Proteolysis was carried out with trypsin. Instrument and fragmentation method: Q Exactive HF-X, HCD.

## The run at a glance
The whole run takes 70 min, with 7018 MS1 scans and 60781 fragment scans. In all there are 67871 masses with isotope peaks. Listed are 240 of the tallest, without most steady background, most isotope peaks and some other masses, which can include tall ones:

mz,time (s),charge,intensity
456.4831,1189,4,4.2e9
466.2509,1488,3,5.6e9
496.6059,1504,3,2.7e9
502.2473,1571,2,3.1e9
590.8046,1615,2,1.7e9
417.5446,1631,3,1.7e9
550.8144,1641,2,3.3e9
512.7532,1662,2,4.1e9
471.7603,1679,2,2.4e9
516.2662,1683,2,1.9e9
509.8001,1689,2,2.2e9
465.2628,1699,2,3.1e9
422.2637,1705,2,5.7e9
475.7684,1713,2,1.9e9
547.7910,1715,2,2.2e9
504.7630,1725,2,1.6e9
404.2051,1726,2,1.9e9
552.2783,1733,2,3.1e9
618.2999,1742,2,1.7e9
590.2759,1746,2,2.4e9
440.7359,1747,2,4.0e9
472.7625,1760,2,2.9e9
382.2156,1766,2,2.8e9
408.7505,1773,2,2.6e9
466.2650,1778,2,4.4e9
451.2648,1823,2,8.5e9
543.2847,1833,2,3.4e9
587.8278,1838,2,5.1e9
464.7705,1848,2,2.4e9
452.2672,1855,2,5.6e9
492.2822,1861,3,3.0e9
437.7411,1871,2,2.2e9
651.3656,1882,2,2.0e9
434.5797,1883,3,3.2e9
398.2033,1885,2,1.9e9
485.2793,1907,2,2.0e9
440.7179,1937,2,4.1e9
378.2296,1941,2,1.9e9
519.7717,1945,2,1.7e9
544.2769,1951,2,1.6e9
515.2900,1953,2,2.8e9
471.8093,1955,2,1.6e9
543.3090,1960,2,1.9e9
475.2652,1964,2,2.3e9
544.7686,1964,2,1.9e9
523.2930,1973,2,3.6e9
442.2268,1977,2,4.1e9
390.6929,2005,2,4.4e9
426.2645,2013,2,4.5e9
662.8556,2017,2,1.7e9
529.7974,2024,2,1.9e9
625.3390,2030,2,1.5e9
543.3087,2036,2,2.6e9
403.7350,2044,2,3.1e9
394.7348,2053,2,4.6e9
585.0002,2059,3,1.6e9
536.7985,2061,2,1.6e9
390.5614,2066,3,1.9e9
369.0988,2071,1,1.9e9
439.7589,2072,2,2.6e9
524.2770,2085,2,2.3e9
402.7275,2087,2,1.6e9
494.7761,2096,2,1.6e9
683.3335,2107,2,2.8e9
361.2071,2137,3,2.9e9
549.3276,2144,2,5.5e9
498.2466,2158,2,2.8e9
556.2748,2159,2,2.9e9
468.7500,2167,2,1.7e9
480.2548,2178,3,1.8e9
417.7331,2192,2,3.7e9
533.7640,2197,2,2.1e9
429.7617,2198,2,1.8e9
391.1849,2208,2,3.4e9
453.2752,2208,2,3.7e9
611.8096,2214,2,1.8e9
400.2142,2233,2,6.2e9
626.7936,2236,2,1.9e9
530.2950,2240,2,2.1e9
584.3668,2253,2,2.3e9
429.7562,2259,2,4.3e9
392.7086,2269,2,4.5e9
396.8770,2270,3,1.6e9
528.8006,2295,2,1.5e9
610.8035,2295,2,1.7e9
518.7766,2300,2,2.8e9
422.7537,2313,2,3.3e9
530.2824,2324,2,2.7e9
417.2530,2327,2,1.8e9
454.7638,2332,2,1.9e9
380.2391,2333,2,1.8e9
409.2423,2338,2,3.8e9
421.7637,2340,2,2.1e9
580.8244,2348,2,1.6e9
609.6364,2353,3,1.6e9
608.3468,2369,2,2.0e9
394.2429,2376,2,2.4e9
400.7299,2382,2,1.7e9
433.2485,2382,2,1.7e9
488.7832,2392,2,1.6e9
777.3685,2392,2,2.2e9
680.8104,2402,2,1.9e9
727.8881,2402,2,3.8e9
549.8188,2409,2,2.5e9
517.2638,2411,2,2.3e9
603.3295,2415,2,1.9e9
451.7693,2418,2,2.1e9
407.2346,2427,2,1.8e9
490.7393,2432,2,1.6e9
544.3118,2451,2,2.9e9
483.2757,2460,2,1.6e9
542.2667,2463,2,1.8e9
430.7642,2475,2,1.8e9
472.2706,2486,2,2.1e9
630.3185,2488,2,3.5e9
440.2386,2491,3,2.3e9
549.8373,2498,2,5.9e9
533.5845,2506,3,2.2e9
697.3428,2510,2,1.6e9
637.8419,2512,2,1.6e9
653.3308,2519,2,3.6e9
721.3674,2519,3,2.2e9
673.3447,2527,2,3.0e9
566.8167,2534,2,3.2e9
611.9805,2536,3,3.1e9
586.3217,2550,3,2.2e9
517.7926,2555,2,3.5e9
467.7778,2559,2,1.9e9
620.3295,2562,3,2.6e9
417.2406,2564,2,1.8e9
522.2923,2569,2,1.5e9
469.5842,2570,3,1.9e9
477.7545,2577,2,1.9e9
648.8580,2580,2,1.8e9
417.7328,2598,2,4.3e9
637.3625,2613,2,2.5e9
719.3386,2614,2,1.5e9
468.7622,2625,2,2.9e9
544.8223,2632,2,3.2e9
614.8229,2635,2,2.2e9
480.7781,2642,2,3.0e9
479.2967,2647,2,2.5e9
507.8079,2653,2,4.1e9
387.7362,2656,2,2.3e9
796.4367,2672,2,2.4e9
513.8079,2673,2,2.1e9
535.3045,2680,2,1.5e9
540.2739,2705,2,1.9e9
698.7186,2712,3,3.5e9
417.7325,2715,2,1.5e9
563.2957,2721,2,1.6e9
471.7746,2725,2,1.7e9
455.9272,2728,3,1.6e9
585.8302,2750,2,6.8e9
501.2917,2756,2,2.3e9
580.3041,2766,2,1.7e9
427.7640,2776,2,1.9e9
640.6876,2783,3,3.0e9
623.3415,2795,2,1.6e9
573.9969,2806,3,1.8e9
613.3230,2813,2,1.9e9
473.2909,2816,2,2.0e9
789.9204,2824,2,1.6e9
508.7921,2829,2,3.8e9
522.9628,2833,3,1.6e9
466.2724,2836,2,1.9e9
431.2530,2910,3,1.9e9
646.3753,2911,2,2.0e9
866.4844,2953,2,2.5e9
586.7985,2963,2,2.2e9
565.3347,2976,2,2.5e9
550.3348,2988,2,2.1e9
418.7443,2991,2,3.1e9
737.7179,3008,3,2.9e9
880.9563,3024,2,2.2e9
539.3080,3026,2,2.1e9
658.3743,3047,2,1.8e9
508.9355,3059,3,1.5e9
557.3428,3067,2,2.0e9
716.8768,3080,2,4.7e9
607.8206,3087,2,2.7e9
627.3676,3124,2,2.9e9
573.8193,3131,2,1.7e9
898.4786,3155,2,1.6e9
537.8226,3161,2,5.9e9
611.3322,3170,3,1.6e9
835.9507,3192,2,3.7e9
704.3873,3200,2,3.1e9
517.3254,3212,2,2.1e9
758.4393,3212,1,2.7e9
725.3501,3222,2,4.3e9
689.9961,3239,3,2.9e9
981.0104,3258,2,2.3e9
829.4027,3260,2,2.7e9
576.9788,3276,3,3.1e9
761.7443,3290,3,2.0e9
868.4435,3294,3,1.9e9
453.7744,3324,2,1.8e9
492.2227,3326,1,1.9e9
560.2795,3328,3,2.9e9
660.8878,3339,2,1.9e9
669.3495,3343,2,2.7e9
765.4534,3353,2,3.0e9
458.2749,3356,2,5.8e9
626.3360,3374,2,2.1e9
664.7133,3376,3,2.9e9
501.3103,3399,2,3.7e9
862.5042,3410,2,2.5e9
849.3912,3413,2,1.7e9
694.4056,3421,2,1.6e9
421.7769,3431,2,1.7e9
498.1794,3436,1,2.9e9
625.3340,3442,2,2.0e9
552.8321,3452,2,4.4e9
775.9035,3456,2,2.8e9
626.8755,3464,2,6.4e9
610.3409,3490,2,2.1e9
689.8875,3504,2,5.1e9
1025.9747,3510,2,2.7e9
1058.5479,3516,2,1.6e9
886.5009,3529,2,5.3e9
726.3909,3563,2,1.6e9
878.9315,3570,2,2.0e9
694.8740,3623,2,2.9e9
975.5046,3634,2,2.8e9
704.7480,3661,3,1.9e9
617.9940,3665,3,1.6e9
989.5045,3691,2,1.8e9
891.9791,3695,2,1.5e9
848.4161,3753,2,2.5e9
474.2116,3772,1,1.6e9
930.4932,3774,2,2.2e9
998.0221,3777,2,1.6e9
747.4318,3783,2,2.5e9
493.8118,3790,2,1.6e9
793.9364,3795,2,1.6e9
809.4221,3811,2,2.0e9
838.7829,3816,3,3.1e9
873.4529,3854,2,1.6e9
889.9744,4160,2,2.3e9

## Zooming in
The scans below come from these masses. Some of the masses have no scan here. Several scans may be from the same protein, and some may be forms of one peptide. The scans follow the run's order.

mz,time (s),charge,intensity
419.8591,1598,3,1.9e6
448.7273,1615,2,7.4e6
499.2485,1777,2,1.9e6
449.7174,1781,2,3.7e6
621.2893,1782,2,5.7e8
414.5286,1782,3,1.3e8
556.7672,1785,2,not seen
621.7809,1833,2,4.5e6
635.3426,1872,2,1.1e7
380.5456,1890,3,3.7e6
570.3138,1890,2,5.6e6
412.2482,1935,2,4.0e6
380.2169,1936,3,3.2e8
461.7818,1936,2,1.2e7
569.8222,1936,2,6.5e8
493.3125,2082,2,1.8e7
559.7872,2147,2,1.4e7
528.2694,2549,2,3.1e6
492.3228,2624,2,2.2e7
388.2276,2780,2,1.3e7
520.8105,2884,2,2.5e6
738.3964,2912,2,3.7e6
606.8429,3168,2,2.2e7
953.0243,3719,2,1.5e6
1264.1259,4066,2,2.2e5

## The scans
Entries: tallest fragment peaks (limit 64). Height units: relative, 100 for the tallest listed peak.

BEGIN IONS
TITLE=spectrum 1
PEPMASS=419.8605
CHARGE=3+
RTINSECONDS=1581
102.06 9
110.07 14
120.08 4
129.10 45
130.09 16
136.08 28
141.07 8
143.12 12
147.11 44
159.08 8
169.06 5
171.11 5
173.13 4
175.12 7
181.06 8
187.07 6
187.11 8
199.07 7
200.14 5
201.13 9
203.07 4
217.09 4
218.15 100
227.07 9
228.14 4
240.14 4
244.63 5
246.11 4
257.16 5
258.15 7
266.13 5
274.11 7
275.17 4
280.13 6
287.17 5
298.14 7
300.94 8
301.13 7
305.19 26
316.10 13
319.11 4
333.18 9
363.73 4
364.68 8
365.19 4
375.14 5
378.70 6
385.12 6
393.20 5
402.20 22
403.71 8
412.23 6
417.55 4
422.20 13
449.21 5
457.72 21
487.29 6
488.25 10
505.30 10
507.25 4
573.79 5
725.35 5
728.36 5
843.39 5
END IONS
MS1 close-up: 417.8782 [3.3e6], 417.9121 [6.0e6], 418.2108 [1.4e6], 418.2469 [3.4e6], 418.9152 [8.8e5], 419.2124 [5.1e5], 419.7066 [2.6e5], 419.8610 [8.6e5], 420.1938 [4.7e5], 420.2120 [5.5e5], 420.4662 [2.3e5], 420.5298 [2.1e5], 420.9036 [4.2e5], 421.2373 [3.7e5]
Peak labels: y1+ (147.11); y2+ (275.17); y3+ (412.23); y5+ (728.36); y5++ (364.68); y6+ (843.39); y6++ (422.20); y7++ (457.72); y8++ (507.25); y1-H2O+ (129.10); y1-NH3+ (130.09); y2-H2O+ (257.16); y2-NH3+ (258.15); y7-NH3++ (449.21); b2-H2O+ (227.07); a1+ (102.06); a2+ (217.09); imm. H (110.07)
Top candidate: EDVADNW(+15.99)HQK (prob. 75%); or other (prob. 25%)
Protein: Aspartyl/glutamyl-tRNA(Asn/Gln) amidotransferase subunit C (gatC, A0AB35G1W9), if the peptide is right

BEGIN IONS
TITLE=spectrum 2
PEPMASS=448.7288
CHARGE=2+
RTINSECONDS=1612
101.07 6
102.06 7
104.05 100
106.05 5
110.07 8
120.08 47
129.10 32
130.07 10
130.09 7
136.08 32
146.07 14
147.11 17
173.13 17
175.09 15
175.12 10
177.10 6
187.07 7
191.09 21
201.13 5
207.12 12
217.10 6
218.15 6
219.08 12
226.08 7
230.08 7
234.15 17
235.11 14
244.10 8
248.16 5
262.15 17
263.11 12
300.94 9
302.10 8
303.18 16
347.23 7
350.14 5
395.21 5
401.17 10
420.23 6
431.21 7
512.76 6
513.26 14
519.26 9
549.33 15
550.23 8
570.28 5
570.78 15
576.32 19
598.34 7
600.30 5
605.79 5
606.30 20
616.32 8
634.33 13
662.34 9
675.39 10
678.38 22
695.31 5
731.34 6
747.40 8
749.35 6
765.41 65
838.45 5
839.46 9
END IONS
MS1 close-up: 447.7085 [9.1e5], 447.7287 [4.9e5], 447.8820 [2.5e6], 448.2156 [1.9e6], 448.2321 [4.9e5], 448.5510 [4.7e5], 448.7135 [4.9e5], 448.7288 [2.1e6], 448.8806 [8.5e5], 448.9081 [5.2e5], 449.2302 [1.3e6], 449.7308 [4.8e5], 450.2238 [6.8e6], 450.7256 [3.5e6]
Peak labels: y1+ (147.11); y2+ (234.15); y3+ (347.23); y5+ (549.33); y6+ (678.38); y7+ (765.41); b2+ (219.08); y1-H2O+ (129.10); y1-NH3+ (130.09); y7-H2O+ (747.40); a2+ (191.09); imm. E (102.06); imm. M (104.05)
Top candidate: MSETTISK (prob. 95%)
Protein: Aspartyl/glutamyl-tRNA(Asn/Gln) amidotransferase subunit C (gatC, A0AB35G1W9)

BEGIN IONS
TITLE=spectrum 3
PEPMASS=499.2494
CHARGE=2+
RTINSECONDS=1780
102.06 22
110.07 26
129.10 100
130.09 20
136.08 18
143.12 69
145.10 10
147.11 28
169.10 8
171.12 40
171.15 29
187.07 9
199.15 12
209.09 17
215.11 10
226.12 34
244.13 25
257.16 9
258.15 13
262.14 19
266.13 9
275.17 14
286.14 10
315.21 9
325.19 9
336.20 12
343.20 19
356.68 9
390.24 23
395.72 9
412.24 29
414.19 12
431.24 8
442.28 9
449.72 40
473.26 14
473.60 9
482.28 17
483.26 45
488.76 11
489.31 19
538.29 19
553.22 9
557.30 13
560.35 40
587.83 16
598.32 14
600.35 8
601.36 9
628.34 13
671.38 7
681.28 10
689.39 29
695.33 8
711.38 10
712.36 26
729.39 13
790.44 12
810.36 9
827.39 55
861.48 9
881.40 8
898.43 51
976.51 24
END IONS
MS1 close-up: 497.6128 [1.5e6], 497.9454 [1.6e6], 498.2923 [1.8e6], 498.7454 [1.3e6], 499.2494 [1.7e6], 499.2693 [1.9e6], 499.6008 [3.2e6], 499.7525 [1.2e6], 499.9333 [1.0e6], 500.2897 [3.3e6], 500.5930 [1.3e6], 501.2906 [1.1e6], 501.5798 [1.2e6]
Peak labels: y1+ (147.11); y2+ (275.17); y3+ (412.24); y4+ (598.32); y5+ (712.36); y5++ (356.68); y6+ (827.39); y7+ (898.43); y7++ (449.72); b2+ (171.12); b3+ (286.14); y1-H2O+ (129.10); y1-NH3+ (130.09); y2-H2O+ (257.16); y5-NH3+ (695.33); y6-NH3+ (810.36); y7-NH3+ (881.40); a2+ (143.12); a3+ (258.15); int. DNWH (553.22); imm. H (110.07)
Top candidate: VADNWHQK (prob. 99%)
Protein: Aspartyl/glutamyl-tRNA(Asn/Gln) amidotransferase subunit C (gatC, A0AB35G1W9)

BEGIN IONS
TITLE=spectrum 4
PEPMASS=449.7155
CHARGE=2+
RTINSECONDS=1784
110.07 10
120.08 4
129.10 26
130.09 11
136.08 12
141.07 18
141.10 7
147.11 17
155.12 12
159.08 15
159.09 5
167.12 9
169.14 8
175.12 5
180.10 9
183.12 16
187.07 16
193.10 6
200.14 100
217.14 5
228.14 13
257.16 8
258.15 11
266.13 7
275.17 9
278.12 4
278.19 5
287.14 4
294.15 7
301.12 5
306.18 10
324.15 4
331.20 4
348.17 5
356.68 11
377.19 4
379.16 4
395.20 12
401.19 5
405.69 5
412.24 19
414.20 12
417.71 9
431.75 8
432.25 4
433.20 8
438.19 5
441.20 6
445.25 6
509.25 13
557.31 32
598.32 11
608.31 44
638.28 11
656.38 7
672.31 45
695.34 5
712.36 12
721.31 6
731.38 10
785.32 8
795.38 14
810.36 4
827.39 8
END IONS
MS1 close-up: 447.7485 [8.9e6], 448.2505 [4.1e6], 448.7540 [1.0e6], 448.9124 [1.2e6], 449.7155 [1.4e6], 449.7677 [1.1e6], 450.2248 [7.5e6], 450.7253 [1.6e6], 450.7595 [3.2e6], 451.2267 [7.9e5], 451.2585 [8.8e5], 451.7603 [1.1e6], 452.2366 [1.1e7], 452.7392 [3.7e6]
Against scan 3, this peptide measures about 99.07 Da lighter. Recurring here: scan 3's y1+, y2+, y3+, y4+, y5+, y5++ and y6+. Shifted by that mass: scan 3's b3+ to 187.07 (b2+ here).
Peak labels: y1+ (147.11); y2+ (275.17); y3+ (412.24); y4+ (598.32); y5+ (712.36); y5++ (356.68); y6+ (827.39); y6++ (414.20); b2+ (187.07); b3+ (301.12); y1-H2O+ (129.10); y1-NH3+ (130.09); y2-H2O+ (257.16); y2-NH3+ (258.15); y5-NH3+ (695.34); y5-NH3++ (348.17); y6-NH3+ (810.36); y6-NH3++ (405.69); a2+ (159.08); parent-NH3++ (441.20); int. NWH (438.19); imm. H (110.07); imm. W (159.09)
Top candidate: ADNWHQK (prob. 99%)
Protein: Aspartyl/glutamyl-tRNA(Asn/Gln) amidotransferase subunit C (gatC, A0AB35G1W9)

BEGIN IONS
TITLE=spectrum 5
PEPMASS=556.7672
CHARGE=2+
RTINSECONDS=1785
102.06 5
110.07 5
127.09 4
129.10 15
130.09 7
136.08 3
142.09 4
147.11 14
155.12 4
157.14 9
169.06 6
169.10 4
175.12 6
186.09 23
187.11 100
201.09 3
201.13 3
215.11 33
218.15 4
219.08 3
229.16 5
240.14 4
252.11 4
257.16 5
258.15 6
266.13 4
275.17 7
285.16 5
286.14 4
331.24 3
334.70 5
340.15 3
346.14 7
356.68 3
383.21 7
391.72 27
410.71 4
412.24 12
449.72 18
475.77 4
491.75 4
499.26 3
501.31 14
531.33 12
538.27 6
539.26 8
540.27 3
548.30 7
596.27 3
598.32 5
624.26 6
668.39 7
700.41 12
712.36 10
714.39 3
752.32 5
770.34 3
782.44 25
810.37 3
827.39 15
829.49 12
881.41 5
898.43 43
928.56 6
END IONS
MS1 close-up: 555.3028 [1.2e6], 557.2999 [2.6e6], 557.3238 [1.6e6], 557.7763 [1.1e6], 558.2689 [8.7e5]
Relative to scan 3, this peptide measures about 115.04 Da heavier. Shared peaks include scan 3's y2+, y3+, y4+, y5+, y5++, y6+, y7+ and y7++. Moved by the same mass: that scan's b2+ to 286.14 (b3+ here).
Peak labels: y1+ (147.11); y2+ (275.17); y3+ (412.24); y4+ (598.32); y5+ (712.36); y5++ (356.68); y6+ (827.39); y7+ (898.43); y7++ (449.72); y8++ (499.26); b2+ (215.11); b3+ (286.14); y1-H2O+ (129.10); y1-NH3+ (130.09); y2-H2O+ (257.16); y6-NH3+ (810.37); y7-NH3+ (881.41); a2+ (187.11); a3+ (258.15); int. HQ (266.13); imm. H (110.07)
Top candidate: DVADNWHQK (prob. 99%)
Protein: Aspartyl/glutamyl-tRNA(Asn/Gln) amidotransferase subunit C (gatC, A0AB35G1W9)

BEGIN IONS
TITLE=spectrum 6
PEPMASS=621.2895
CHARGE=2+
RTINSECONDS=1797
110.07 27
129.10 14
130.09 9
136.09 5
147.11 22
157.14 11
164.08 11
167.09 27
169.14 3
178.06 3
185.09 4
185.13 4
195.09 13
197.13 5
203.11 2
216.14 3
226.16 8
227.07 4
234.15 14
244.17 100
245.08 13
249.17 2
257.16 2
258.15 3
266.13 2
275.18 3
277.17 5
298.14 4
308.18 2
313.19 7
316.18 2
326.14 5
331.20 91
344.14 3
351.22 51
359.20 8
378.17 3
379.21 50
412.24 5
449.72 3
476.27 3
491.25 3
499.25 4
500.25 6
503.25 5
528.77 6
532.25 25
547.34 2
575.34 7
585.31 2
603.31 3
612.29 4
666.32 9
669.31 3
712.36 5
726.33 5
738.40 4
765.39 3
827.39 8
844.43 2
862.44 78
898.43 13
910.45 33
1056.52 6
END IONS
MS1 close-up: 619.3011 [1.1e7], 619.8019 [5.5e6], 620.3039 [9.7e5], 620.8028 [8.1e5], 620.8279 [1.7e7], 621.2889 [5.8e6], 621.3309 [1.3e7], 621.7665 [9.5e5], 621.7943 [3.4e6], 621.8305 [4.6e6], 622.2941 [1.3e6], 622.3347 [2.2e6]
Against scan 5, this peptide measures about 129.04 Da heavier. The peaks in common include scan 5's y1+, y2+, y3+, y5+, y6+, y7+, y7++ and y8++.
Peak labels: y1+ (147.11); y2+ (275.18); y3+ (412.24); y5+ (712.36); y6+ (827.39); y7+ (898.43); y7++ (449.72); y8++ (499.25); b2+ (245.08); y1-H2O+ (129.10); y1-NH3+ (130.09); y2-H2O+ (257.16); y2-NH3+ (258.15); b2-H2O+ (227.07); b3-H2O+ (326.14); parent-H2O++ (612.29); imm. H (110.07)
Top candidate: EDVADNWHQK (prob. 99%)
Protein: Aspartyl/glutamyl-tRNA(Asn/Gln) amidotransferase subunit C (gatC, A0AB35G1W9)

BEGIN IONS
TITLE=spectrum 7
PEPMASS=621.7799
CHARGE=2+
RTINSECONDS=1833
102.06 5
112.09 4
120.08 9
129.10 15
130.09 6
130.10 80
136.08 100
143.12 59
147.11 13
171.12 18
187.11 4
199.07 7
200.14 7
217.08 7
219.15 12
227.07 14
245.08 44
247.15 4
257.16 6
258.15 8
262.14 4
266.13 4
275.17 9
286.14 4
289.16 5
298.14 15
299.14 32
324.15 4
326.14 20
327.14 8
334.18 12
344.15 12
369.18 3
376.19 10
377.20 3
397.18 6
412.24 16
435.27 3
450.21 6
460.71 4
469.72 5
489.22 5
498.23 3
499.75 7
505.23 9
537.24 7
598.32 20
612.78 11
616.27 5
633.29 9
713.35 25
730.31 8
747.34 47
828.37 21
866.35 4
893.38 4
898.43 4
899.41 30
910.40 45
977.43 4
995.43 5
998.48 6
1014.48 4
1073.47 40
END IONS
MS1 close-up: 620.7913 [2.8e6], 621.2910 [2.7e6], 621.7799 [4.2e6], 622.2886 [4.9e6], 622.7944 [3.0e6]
Against scan 6, this peptide measures about 0.98 Da heavier. Recurring here: scan 6's b2+, y1+, y2+ and y3+. Shifted by that mass, divided by the ion's charge: that scan's y5+ to 713.35, y6+ to 828.37, y7+ to 899.41, y7++ to 450.21, y8++ to 499.75.
Peak labels: y1+ (147.11); y2+ (275.17); y3+ (412.24); y4+ (598.32); y5+ (713.35); y6+ (828.37); y7+ (899.41); y7++ (450.21); y8+ (998.48); y8++ (499.75); b2+ (245.08); b3+ (344.15); y1-H2O+ (129.10); y1-NH3+ (130.09); y2-H2O+ (257.16); y2-NH3+ (258.15); b2-H2O+ (227.07); b3-H2O+ (326.14); b4-H2O+ (397.18); a1+ (102.06); a2+ (217.08); parent-H2O++ (612.78); int. DVA (286.14)
Top candidate: EDVADN(+0.98)WHQK (prob. 99%)
Protein: Aspartyl/glutamyl-tRNA(Asn/Gln) amidotransferase subunit C (gatC, A0AB35G1W9)

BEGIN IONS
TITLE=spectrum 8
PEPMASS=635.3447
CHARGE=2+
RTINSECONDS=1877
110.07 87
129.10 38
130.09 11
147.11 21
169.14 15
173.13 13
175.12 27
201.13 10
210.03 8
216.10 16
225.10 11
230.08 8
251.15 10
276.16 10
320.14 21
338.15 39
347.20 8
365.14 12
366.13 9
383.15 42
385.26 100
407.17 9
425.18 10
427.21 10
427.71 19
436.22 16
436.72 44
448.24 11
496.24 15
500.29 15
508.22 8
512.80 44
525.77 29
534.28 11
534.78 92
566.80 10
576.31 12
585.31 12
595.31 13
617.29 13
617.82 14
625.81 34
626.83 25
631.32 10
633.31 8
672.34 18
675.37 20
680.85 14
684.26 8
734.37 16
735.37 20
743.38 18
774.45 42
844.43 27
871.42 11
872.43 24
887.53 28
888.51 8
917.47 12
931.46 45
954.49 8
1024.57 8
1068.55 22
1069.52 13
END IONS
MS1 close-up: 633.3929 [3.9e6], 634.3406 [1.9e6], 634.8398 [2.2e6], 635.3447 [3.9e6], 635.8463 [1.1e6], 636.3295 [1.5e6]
Peak labels: y1+ (147.11); y2+ (276.16); y3+ (347.20); y4+ (448.24); y5+ (576.31); y6+ (675.37); y7+ (774.45); y8+ (887.53); y9++ (512.80); b3+ (383.15); b4+ (496.24); b5+ (595.31); y1-H2O+ (129.10); y1-NH3+ (130.09); b3-H2O+ (365.14); b3-NH3+ (366.13); parent-NH3++ (626.83); imm. H (110.07)
Top candidate: MNHLVVQTAEK (prob. 99%)
Protein: CRISPR-associated endonuclease Cas1 (cas1, A0AB35FYN8)

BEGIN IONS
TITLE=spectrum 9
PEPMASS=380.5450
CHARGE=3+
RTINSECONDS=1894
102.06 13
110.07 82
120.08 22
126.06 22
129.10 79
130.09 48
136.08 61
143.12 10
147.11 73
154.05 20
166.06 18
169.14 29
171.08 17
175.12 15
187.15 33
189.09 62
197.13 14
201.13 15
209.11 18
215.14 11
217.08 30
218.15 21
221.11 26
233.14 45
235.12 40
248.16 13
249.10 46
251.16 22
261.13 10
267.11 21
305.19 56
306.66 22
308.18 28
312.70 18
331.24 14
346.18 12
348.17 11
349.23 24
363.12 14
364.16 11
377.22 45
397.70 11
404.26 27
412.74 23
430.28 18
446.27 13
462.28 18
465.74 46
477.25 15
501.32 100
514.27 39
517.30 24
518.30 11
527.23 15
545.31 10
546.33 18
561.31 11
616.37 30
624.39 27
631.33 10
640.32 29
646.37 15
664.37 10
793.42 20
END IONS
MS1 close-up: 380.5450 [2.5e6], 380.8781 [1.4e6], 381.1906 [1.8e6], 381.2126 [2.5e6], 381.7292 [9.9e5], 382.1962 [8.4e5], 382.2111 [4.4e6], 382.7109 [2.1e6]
Peak labels: y1+ (147.11); y2+ (218.15); y3+ (331.24); y4+ (446.27); y5+ (517.30); y6+ (616.37); y7++ (377.22); y8++ (412.74); y9++ (462.28); b2+ (217.08); y1-H2O+ (129.10); y1-NH3+ (130.09); y2-NH3+ (201.13); a2+ (189.09); int. VAH (308.18); imm. E (102.06); imm. H (110.07)
Top candidate: SEVAHVAN(+0.98)LAK (prob. 99%)
Protein: Aspartyl/glutamyl-tRNA(Asn/Gln) amidotransferase subunit C (gatC, A0AB35G1W9)

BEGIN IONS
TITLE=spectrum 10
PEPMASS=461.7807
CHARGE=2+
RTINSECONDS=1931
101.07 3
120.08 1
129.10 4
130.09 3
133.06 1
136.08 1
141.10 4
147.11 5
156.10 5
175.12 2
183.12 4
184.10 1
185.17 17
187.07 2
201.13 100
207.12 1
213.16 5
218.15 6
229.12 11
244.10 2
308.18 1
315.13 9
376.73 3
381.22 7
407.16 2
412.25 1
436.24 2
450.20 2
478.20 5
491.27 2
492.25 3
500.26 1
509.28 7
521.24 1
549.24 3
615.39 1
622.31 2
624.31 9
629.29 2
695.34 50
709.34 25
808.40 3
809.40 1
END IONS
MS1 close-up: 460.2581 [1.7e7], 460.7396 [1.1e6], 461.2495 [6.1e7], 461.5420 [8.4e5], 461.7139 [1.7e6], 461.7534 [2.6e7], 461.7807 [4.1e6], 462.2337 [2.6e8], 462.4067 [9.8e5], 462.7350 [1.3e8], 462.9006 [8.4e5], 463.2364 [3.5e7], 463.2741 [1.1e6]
Peak labels: y1+ (147.11); y2+ (218.15); y6+ (615.39); y7++ (376.73); y8++ (412.25); b3+ (308.18); y1-H2O+ (129.10); y1-NH3+ (130.09); y2-NH3+ (201.13)
Top candidate: VAHVANLAK (prob. 98%)
Protein: Aspartyl/glutamyl-tRNA(Asn/Gln) amidotransferase subunit C (gatC, A0AB35G1W9)

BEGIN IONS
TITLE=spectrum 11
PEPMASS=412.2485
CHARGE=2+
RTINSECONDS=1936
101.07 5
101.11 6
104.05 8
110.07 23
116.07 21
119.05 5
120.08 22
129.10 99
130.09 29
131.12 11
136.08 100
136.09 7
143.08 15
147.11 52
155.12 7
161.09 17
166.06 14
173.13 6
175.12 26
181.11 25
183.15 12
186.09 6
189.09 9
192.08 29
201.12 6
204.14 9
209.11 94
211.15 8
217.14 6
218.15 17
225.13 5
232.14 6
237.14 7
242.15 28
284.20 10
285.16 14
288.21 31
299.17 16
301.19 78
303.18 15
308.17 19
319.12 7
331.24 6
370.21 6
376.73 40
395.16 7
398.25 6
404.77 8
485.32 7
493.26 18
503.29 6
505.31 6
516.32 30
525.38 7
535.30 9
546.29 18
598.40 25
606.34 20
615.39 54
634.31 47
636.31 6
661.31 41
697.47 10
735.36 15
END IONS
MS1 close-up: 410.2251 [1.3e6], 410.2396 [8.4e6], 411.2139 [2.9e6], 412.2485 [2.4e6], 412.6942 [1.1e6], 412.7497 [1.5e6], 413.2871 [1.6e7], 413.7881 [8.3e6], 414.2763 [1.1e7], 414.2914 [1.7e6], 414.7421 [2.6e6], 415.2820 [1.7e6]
Relative to scan 10, this peptide measures about 99.06 Da lighter. The two peak together, so the shorter may have broken off the longer in the ion source. Shared peaks include scan 10's y1+, y2+, y6+ and y7++. Moved by the same mass: that scan's b3+ to 209.11 (b2+ here).
Peak labels: y1+ (147.11); y2+ (218.15); y3+ (331.24); y5+ (516.32); y6+ (615.39); y7++ (376.73); b2+ (209.11); b3+ (308.17); b5+ (493.26); b6+ (606.34); y1-H2O+ (129.10); y1-NH3+ (130.09); y2-NH3+ (201.12); a2+ (181.11); int. VAN (285.16); int. ANL (299.17); int. VANL (398.25); imm. K (101.11); imm. H (110.07)
Top candidate: AHVANLAK (prob. 99%)
Protein: Aspartyl/glutamyl-tRNA(Asn/Gln) amidotransferase subunit C (gatC, A0AB35G1W9)

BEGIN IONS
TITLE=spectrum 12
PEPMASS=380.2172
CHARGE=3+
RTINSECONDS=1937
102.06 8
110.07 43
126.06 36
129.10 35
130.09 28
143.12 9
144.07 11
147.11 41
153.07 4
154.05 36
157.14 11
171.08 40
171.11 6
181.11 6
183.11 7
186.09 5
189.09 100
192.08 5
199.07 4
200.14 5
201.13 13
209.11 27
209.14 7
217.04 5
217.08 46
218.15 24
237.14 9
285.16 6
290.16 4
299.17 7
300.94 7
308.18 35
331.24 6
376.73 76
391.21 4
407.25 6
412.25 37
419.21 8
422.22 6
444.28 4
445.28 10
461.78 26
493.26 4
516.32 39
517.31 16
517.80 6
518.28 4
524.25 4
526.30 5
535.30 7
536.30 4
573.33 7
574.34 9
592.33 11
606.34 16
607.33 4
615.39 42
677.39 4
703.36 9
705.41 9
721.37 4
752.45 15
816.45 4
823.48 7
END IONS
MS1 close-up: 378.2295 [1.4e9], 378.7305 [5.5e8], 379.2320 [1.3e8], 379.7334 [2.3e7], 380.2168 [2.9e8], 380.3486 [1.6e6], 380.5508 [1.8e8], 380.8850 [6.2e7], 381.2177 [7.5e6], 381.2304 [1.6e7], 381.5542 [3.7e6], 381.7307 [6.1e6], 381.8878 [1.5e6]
Relative to scan 9, the neutral mass is about 0.98 Da lighter. The peaks in common include scan 9's b2+, y1+, y2+ and y3+. Moved by the same mass, divided by the ion's charge: that scan's y4+ to 445.28, y5+ to 516.32, y6+ to 615.39, y7++ to 376.73, y8++ to 412.25.
Peak labels: y1+ (147.11); y2+ (218.15); y3+ (331.24); y4+ (445.28); y5+ (516.32); y6+ (615.39); y7+ (752.45); y7++ (376.73); y8+ (823.48); y8++ (412.25); y9++ (461.78); y10++ (526.30); b2+ (217.08); b5+ (524.25); y1-H2O+ (129.10); y1-NH3+ (130.09); y2-H2O+ (200.14); y2-NH3+ (201.13); b2-H2O+ (199.07); a2+ (189.09); int. VA-CO (143.12); int. VA (171.11); int. AH-CO (181.11); int. AN (186.09); int. AH (209.11); int. HV-CO (209.14); int. HV (237.14); int. VAN (285.16); int. ANL (299.17); int. VAH (308.18); int. VAHV (407.25); int. HVAN (422.22); imm. E (102.06); imm. H (110.07)
Top candidate: SEVAHVANLAK (prob. 99%)
Protein: Aspartyl/glutamyl-tRNA(Asn/Gln) amidotransferase subunit C (gatC, A0AB35G1W9)

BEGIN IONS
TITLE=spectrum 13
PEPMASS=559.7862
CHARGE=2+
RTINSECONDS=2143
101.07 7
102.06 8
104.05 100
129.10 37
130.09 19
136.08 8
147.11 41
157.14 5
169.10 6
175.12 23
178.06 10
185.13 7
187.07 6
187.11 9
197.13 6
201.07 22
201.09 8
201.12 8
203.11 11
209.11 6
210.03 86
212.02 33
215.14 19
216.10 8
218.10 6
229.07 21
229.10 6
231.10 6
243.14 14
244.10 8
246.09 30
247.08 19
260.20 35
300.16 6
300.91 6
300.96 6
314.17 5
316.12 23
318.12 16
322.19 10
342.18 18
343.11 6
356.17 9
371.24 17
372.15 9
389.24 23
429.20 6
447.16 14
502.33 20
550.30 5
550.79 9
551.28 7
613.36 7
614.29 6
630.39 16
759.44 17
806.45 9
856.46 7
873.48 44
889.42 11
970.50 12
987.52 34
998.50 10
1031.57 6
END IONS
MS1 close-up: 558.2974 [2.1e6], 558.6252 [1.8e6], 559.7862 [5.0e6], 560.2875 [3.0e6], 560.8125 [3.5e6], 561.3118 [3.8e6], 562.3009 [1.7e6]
Peak labels: y1+ (147.11); y2+ (260.20); y3+ (389.24); y4+ (502.33); y5+ (630.39); y6+ (759.44); y7+ (873.48); y8+ (987.52); b2+ (246.09); y1-H2O+ (129.10); y1-NH3+ (130.09); y3-H2O+ (371.24); y5-NH3+ (613.36); y7-NH3+ (856.46); y8-NH3+ (970.50); b2-NH3+ (229.07); b3-NH3+ (343.11); a2+ (218.10); int. IE-CO (215.14); int. NE-CO (216.10); int. NN (229.10); int. IE (243.14); int. NE (244.10); imm. Q (101.07); imm. E (102.06); imm. M (104.05)
Top candidate: MNNEQIEIK (prob. 99%)
Protein: Cytidine deaminase (KII88_01895, A0AB35FXH6)

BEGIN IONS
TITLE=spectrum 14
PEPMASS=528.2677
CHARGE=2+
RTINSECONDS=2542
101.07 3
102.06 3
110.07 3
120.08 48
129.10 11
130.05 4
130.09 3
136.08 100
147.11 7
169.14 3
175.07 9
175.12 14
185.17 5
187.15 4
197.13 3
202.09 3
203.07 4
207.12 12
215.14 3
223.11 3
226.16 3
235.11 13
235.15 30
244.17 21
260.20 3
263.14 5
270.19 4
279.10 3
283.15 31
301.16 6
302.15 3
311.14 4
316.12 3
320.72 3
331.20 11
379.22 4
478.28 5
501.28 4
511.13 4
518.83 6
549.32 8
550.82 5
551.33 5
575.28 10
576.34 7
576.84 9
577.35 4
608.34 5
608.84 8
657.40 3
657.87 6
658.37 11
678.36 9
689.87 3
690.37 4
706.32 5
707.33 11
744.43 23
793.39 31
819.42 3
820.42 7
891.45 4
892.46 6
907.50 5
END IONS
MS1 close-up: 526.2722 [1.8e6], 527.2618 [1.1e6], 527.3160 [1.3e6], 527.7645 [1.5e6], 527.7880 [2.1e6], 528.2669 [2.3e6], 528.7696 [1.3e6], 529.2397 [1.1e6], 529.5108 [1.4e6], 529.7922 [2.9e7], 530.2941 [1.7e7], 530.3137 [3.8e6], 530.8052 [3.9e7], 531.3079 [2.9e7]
Peak labels: y1+ (175.12); y3+ (379.22); y4+ (478.28); y5+ (549.32); y6+ (678.36); y7+ (793.39); y8+ (892.46); b2+ (263.14); a2+ (235.15); int. DEA (316.12); imm. E (102.06); imm. F (120.08); imm. Y (136.08)
Top candidate: YVDEAVFGR (prob. 99%)
Protein: YbaN family protein (KII88_02745, A0AB35FY16)
Looks chimeric with: FYSNVLSPK [z=2] - y1+ (147.11); y2+ (244.17); b2+ (311.14); y3+ (331.20); y6+ (657.40); y7+ (744.43); y8+ (907.50)

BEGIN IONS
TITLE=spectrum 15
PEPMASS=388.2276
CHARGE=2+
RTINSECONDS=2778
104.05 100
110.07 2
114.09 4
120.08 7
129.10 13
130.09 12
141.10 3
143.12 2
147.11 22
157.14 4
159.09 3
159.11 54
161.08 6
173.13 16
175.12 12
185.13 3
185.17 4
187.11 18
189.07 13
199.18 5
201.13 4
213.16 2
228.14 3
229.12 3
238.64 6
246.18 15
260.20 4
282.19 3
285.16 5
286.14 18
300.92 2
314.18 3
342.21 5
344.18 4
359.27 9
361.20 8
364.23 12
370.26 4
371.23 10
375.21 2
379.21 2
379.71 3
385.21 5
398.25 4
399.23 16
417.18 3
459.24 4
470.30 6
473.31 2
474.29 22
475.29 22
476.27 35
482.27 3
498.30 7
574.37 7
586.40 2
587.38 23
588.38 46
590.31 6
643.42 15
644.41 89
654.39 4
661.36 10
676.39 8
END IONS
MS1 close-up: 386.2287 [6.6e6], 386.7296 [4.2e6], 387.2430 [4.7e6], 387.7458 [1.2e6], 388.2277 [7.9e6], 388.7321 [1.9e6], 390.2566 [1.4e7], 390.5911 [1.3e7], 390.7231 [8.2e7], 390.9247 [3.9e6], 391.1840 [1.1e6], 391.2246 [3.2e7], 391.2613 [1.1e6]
Peak labels: y1+ (147.11); y2+ (246.18); y3+ (359.27); b3+ (286.14); b4+ (417.18); y1-H2O+ (129.10); y1-NH3+ (130.09); a2+ (143.12); parent-NH3++ (379.71); imm. M (104.05)
Top candidate: GLDMLVK (prob. 35%); or other (prob. 65%)
Protein: GntR family transcriptional regulator (RAK27_14740, A0AAW9K8V1, Carnobacterium maltaromaticum), if the peptide is right

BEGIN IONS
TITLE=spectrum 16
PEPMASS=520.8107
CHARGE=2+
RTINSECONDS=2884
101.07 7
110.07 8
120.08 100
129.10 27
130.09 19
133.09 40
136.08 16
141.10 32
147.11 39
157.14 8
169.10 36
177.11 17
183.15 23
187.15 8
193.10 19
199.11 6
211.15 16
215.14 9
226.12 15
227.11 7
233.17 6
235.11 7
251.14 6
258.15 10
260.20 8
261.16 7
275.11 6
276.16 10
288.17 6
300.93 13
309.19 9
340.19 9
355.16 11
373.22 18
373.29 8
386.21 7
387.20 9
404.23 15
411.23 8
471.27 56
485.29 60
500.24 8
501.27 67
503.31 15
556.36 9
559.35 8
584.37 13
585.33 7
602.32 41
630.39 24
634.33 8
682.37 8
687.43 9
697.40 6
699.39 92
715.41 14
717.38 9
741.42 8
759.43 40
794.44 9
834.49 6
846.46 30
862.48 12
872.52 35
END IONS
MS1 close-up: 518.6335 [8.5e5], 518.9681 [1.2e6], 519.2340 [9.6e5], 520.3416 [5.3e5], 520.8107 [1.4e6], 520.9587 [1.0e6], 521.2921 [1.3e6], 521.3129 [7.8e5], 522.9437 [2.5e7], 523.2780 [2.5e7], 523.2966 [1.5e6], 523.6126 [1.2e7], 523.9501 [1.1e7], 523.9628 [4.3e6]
Peak labels: y1+ (147.11); y2+ (260.20); y3+ (373.29); y5+ (559.35); y6+ (630.39); y7+ (759.43); y8+ (872.52); y9++ (485.29); b2+ (169.10); b4+ (411.23); y1-H2O+ (129.10); y1-NH3+ (130.09); y7-H2O+ (741.42); a2+ (141.10); int. PLE (340.19)
Top candidate: APLEAADLIK (prob. 99%)
Protein: Aspartyl/glutamyl-tRNA(Asn/Gln) amidotransferase subunit C (gatC, A0AB35G1W9)

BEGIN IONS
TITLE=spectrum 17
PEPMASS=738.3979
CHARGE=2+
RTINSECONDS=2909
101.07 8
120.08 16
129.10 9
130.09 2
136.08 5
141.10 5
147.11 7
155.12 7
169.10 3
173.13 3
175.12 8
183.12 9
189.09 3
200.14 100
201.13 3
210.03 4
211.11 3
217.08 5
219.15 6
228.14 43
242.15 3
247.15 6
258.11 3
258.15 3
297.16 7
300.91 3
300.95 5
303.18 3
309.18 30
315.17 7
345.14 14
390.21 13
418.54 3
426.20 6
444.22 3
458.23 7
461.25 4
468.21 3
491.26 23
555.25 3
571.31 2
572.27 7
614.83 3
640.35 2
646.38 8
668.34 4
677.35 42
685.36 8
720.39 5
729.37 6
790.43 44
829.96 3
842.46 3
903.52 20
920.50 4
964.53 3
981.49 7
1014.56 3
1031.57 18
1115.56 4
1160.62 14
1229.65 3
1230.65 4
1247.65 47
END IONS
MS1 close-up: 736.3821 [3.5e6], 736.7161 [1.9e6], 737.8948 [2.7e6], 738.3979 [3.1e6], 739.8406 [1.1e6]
Peak labels: y1+ (175.12); y2+ (303.18); y3+ (390.21); y4+ (491.26); y5+ (677.35); y6+ (790.43); y7+ (903.52); y8+ (1031.57); y9+ (1160.62); y10+ (1247.65); b2+ (228.14); b3+ (315.17); b5+ (572.27); b6+ (685.36); y8-NH3+ (1014.56); y10-H2O+ (1229.65); b2-NH3+ (211.11); b3-H2O+ (297.16); b4-H2O+ (426.20); b5-NH3+ (555.25); a2+ (200.14); int. IS-CO (173.13); int. IS-H2O (183.12); int. TS (189.09); int. IS (201.13); int. SE (217.08); int. QI (242.15); int. EQ (258.11); int. SEQ (345.14); int. ISEQ (458.23); imm. Q (101.07); y10-H2O+ isotope (1230.65)
Top candidate: NISEQIIWTSQR with an M+1 precursor (prob. 99%)
Protein: CRISPR-associated endonuclease Cas1 (cas1, A0AB35FYN8)

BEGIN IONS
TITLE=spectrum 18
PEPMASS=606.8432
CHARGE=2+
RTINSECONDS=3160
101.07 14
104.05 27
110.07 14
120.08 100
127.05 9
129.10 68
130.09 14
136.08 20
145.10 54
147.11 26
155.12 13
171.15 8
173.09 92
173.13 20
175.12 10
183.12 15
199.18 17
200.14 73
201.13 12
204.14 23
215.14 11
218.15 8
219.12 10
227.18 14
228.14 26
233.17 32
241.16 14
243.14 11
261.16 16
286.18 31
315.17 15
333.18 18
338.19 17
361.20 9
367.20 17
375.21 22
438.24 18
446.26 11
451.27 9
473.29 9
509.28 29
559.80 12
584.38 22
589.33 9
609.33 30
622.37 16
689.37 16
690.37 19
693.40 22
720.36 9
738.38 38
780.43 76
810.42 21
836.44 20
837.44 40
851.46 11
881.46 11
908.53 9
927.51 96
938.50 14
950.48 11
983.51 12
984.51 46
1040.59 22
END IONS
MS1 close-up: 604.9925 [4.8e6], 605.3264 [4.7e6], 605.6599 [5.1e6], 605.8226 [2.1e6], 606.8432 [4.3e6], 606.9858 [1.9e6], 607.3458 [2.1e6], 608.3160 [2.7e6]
Peak labels: y1+ (147.11); y3+ (367.20); y4+ (438.24); y5+ (509.28); y7+ (693.40); y8+ (780.43); y9+ (927.51); y10+ (1040.59); b2+ (173.09); b3+ (286.18); y1-H2O+ (129.10); y1-NH3+ (130.09); a2+ (145.10); imm. F (120.08); imm. Y (136.08)
Top candidate: TAIFSAIAAGYK (prob. 99%)
Protein: Cytidine deaminase (KII88_01895, A0AB35FXH6)
Looks chimeric with: LSHISTGGGASLEYLEGK [z=3] - b2+ (201.13); y2+ (204.14); y3+ (333.18); b3+ (338.19); b4+ (451.27); y5+ (609.33); y6+ (738.38); b9+ (810.42); y7+ (851.46); b10+ (881.46); y8+ (938.50)

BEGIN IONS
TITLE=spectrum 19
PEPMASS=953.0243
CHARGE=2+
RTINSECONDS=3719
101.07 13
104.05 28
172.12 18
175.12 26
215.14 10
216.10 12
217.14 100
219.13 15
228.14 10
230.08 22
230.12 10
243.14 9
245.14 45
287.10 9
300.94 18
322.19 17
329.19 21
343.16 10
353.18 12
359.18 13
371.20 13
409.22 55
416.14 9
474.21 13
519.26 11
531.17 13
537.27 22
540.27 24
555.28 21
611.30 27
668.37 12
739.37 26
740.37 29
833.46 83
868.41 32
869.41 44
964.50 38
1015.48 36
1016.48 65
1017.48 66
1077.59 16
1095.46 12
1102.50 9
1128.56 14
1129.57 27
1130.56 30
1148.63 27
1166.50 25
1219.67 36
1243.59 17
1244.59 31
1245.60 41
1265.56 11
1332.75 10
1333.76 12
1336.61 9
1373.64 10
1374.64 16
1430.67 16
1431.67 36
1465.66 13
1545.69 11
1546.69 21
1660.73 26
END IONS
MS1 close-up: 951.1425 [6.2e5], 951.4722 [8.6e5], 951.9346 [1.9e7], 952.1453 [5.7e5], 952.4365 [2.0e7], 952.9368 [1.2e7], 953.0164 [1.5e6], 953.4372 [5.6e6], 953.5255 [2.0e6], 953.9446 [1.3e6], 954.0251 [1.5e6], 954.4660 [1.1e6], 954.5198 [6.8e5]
Peak labels: y8+ (833.46); y9+ (964.50); y10+ (1077.59); y11+ (1148.63); y12+ (1219.67); y13+ (1332.75); b2+ (243.14); b3+ (371.20); b3-H2O+ (353.18); b5-H2O+ (555.28); b6-H2O+ (668.37); a2+ (215.14); imm. Q (101.07); imm. M (104.05); y13+ isotope (1333.76)
Top candidate: EIQTTIAALMPGSFNALK (prob. 90%)
Protein: Cytidine deaminase (KII88_01895, A0AB35FXH6)
Looks chimeric with: MLNDGEDLFEQAMSFR [z=2] - y1+ (175.12); b2+ (245.14); y2+ (322.19); b3+ (359.18); y3+ (409.22); b4+ (474.21); y4+ (540.27); y5+ (611.30); y7+ (868.41); y8+ (1015.48); y9+ (1128.56); y10+ (1243.59)

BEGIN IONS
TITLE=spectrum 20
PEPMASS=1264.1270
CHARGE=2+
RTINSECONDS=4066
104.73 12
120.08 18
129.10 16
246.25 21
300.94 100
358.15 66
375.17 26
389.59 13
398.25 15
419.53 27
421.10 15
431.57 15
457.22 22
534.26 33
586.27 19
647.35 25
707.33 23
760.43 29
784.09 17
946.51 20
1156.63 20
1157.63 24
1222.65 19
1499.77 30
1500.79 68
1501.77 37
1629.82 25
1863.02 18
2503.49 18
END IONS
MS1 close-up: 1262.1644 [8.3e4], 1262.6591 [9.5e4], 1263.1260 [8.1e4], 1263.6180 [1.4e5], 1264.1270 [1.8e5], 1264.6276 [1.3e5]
Peak labels: y5+ (534.26); y6+ (647.35); y7+ (760.43); y8+ (946.51); y10+ (1156.63); y13+ (1499.77); b3+ (375.17); y1-H2O+ (129.10); b3-NH3+ (358.15); b4-NH3+ (457.22); b5-NH3+ (586.27); imm. F (120.08); y10+ isotope (1157.63)
Top candidate: QVM(+15.99)VEFFEPDMPIWLINDTGK with an M+2 precursor (prob. 90%)
Protein: Cytidine deaminase (KII88_01895, A0AB35FXH6)

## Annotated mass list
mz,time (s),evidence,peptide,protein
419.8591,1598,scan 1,EDVADNW(+15.99)HQK (uncertain),"gatC, if the peptide is right"
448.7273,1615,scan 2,MSETTISK,gatC
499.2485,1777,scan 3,VADNWHQK,gatC
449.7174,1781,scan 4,ADNWHQK,gatC
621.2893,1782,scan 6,EDVADNWHQK,gatC
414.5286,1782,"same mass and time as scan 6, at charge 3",EDVADNWHQK,gatC
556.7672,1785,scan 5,DVADNWHQK,gatC
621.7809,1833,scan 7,EDVADN(+0.98)WHQK,gatC
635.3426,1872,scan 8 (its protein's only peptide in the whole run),MNHLVVQTAEK,cas1 (rests on one peptide)
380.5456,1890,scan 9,SEVAHVAN(+0.98)LAK,gatC
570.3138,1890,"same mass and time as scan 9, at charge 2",SEVAHVAN(+0.98)LAK,gatC
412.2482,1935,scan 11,AHVANLAK,gatC
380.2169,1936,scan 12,SEVAHVANLAK,gatC
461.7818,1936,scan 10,VAHVANLAK,gatC
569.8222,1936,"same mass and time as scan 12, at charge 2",SEVAHVANLAK,gatC
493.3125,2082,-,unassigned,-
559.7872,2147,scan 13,MNNEQIEIK,Cytidine deaminase (A0AB35FXH6)
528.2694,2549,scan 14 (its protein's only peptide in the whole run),YVDEAVFGR,YbaN family protein (A0AB35FY16) (rests on one peptide)
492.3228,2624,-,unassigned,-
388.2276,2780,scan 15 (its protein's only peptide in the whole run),GLDMLVK (only a guess),"GntR family transcriptional regulator (A0AAW9K8V1), if the peptide is right (rests on one peptide)"
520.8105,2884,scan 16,APLEAADLIK,gatC
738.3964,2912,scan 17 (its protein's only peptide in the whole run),NISEQIIWTSQR with an M+1 precursor,cas1 (rests on one peptide)
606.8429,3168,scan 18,TAIFSAIAAGYK,Cytidine deaminase (A0AB35FXH6)
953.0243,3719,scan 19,EIQTTIAALMPGSFNALK,Cytidine deaminase (A0AB35FXH6)
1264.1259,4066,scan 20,QVM(+15.99)VEFFEPDMPIWLINDTGK with an M+2 precursor,Cytidine deaminase (A0AB35FXH6)

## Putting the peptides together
- Scans 2, 3, 4, 5, 6, 7, 9, 10, 11, 12 and 16: 9 peptides of Aspartyl/glutamyl-tRNA(Asn/Gln) amidotransferase subunit C (gatC, A0AB35G1W9). These scans cover residues 1-19, 67-76 and 83-92 of its 102 residues. Scan 1 may belong here too.
- Scans 8 and 17: 2 peptides of CRISPR-associated endonuclease Cas1 (cas1, A0AB35FYN8). These scans cover residues 18-28 and 89-100 of its 290 residues.
- Scans 13, 18, 19 and 20: 4 peptides of Cytidine deaminase (KII88_01895, A0AB35FXH6). These scans cover residues 1-9, 68-79 and 102-140 of its 140 residues.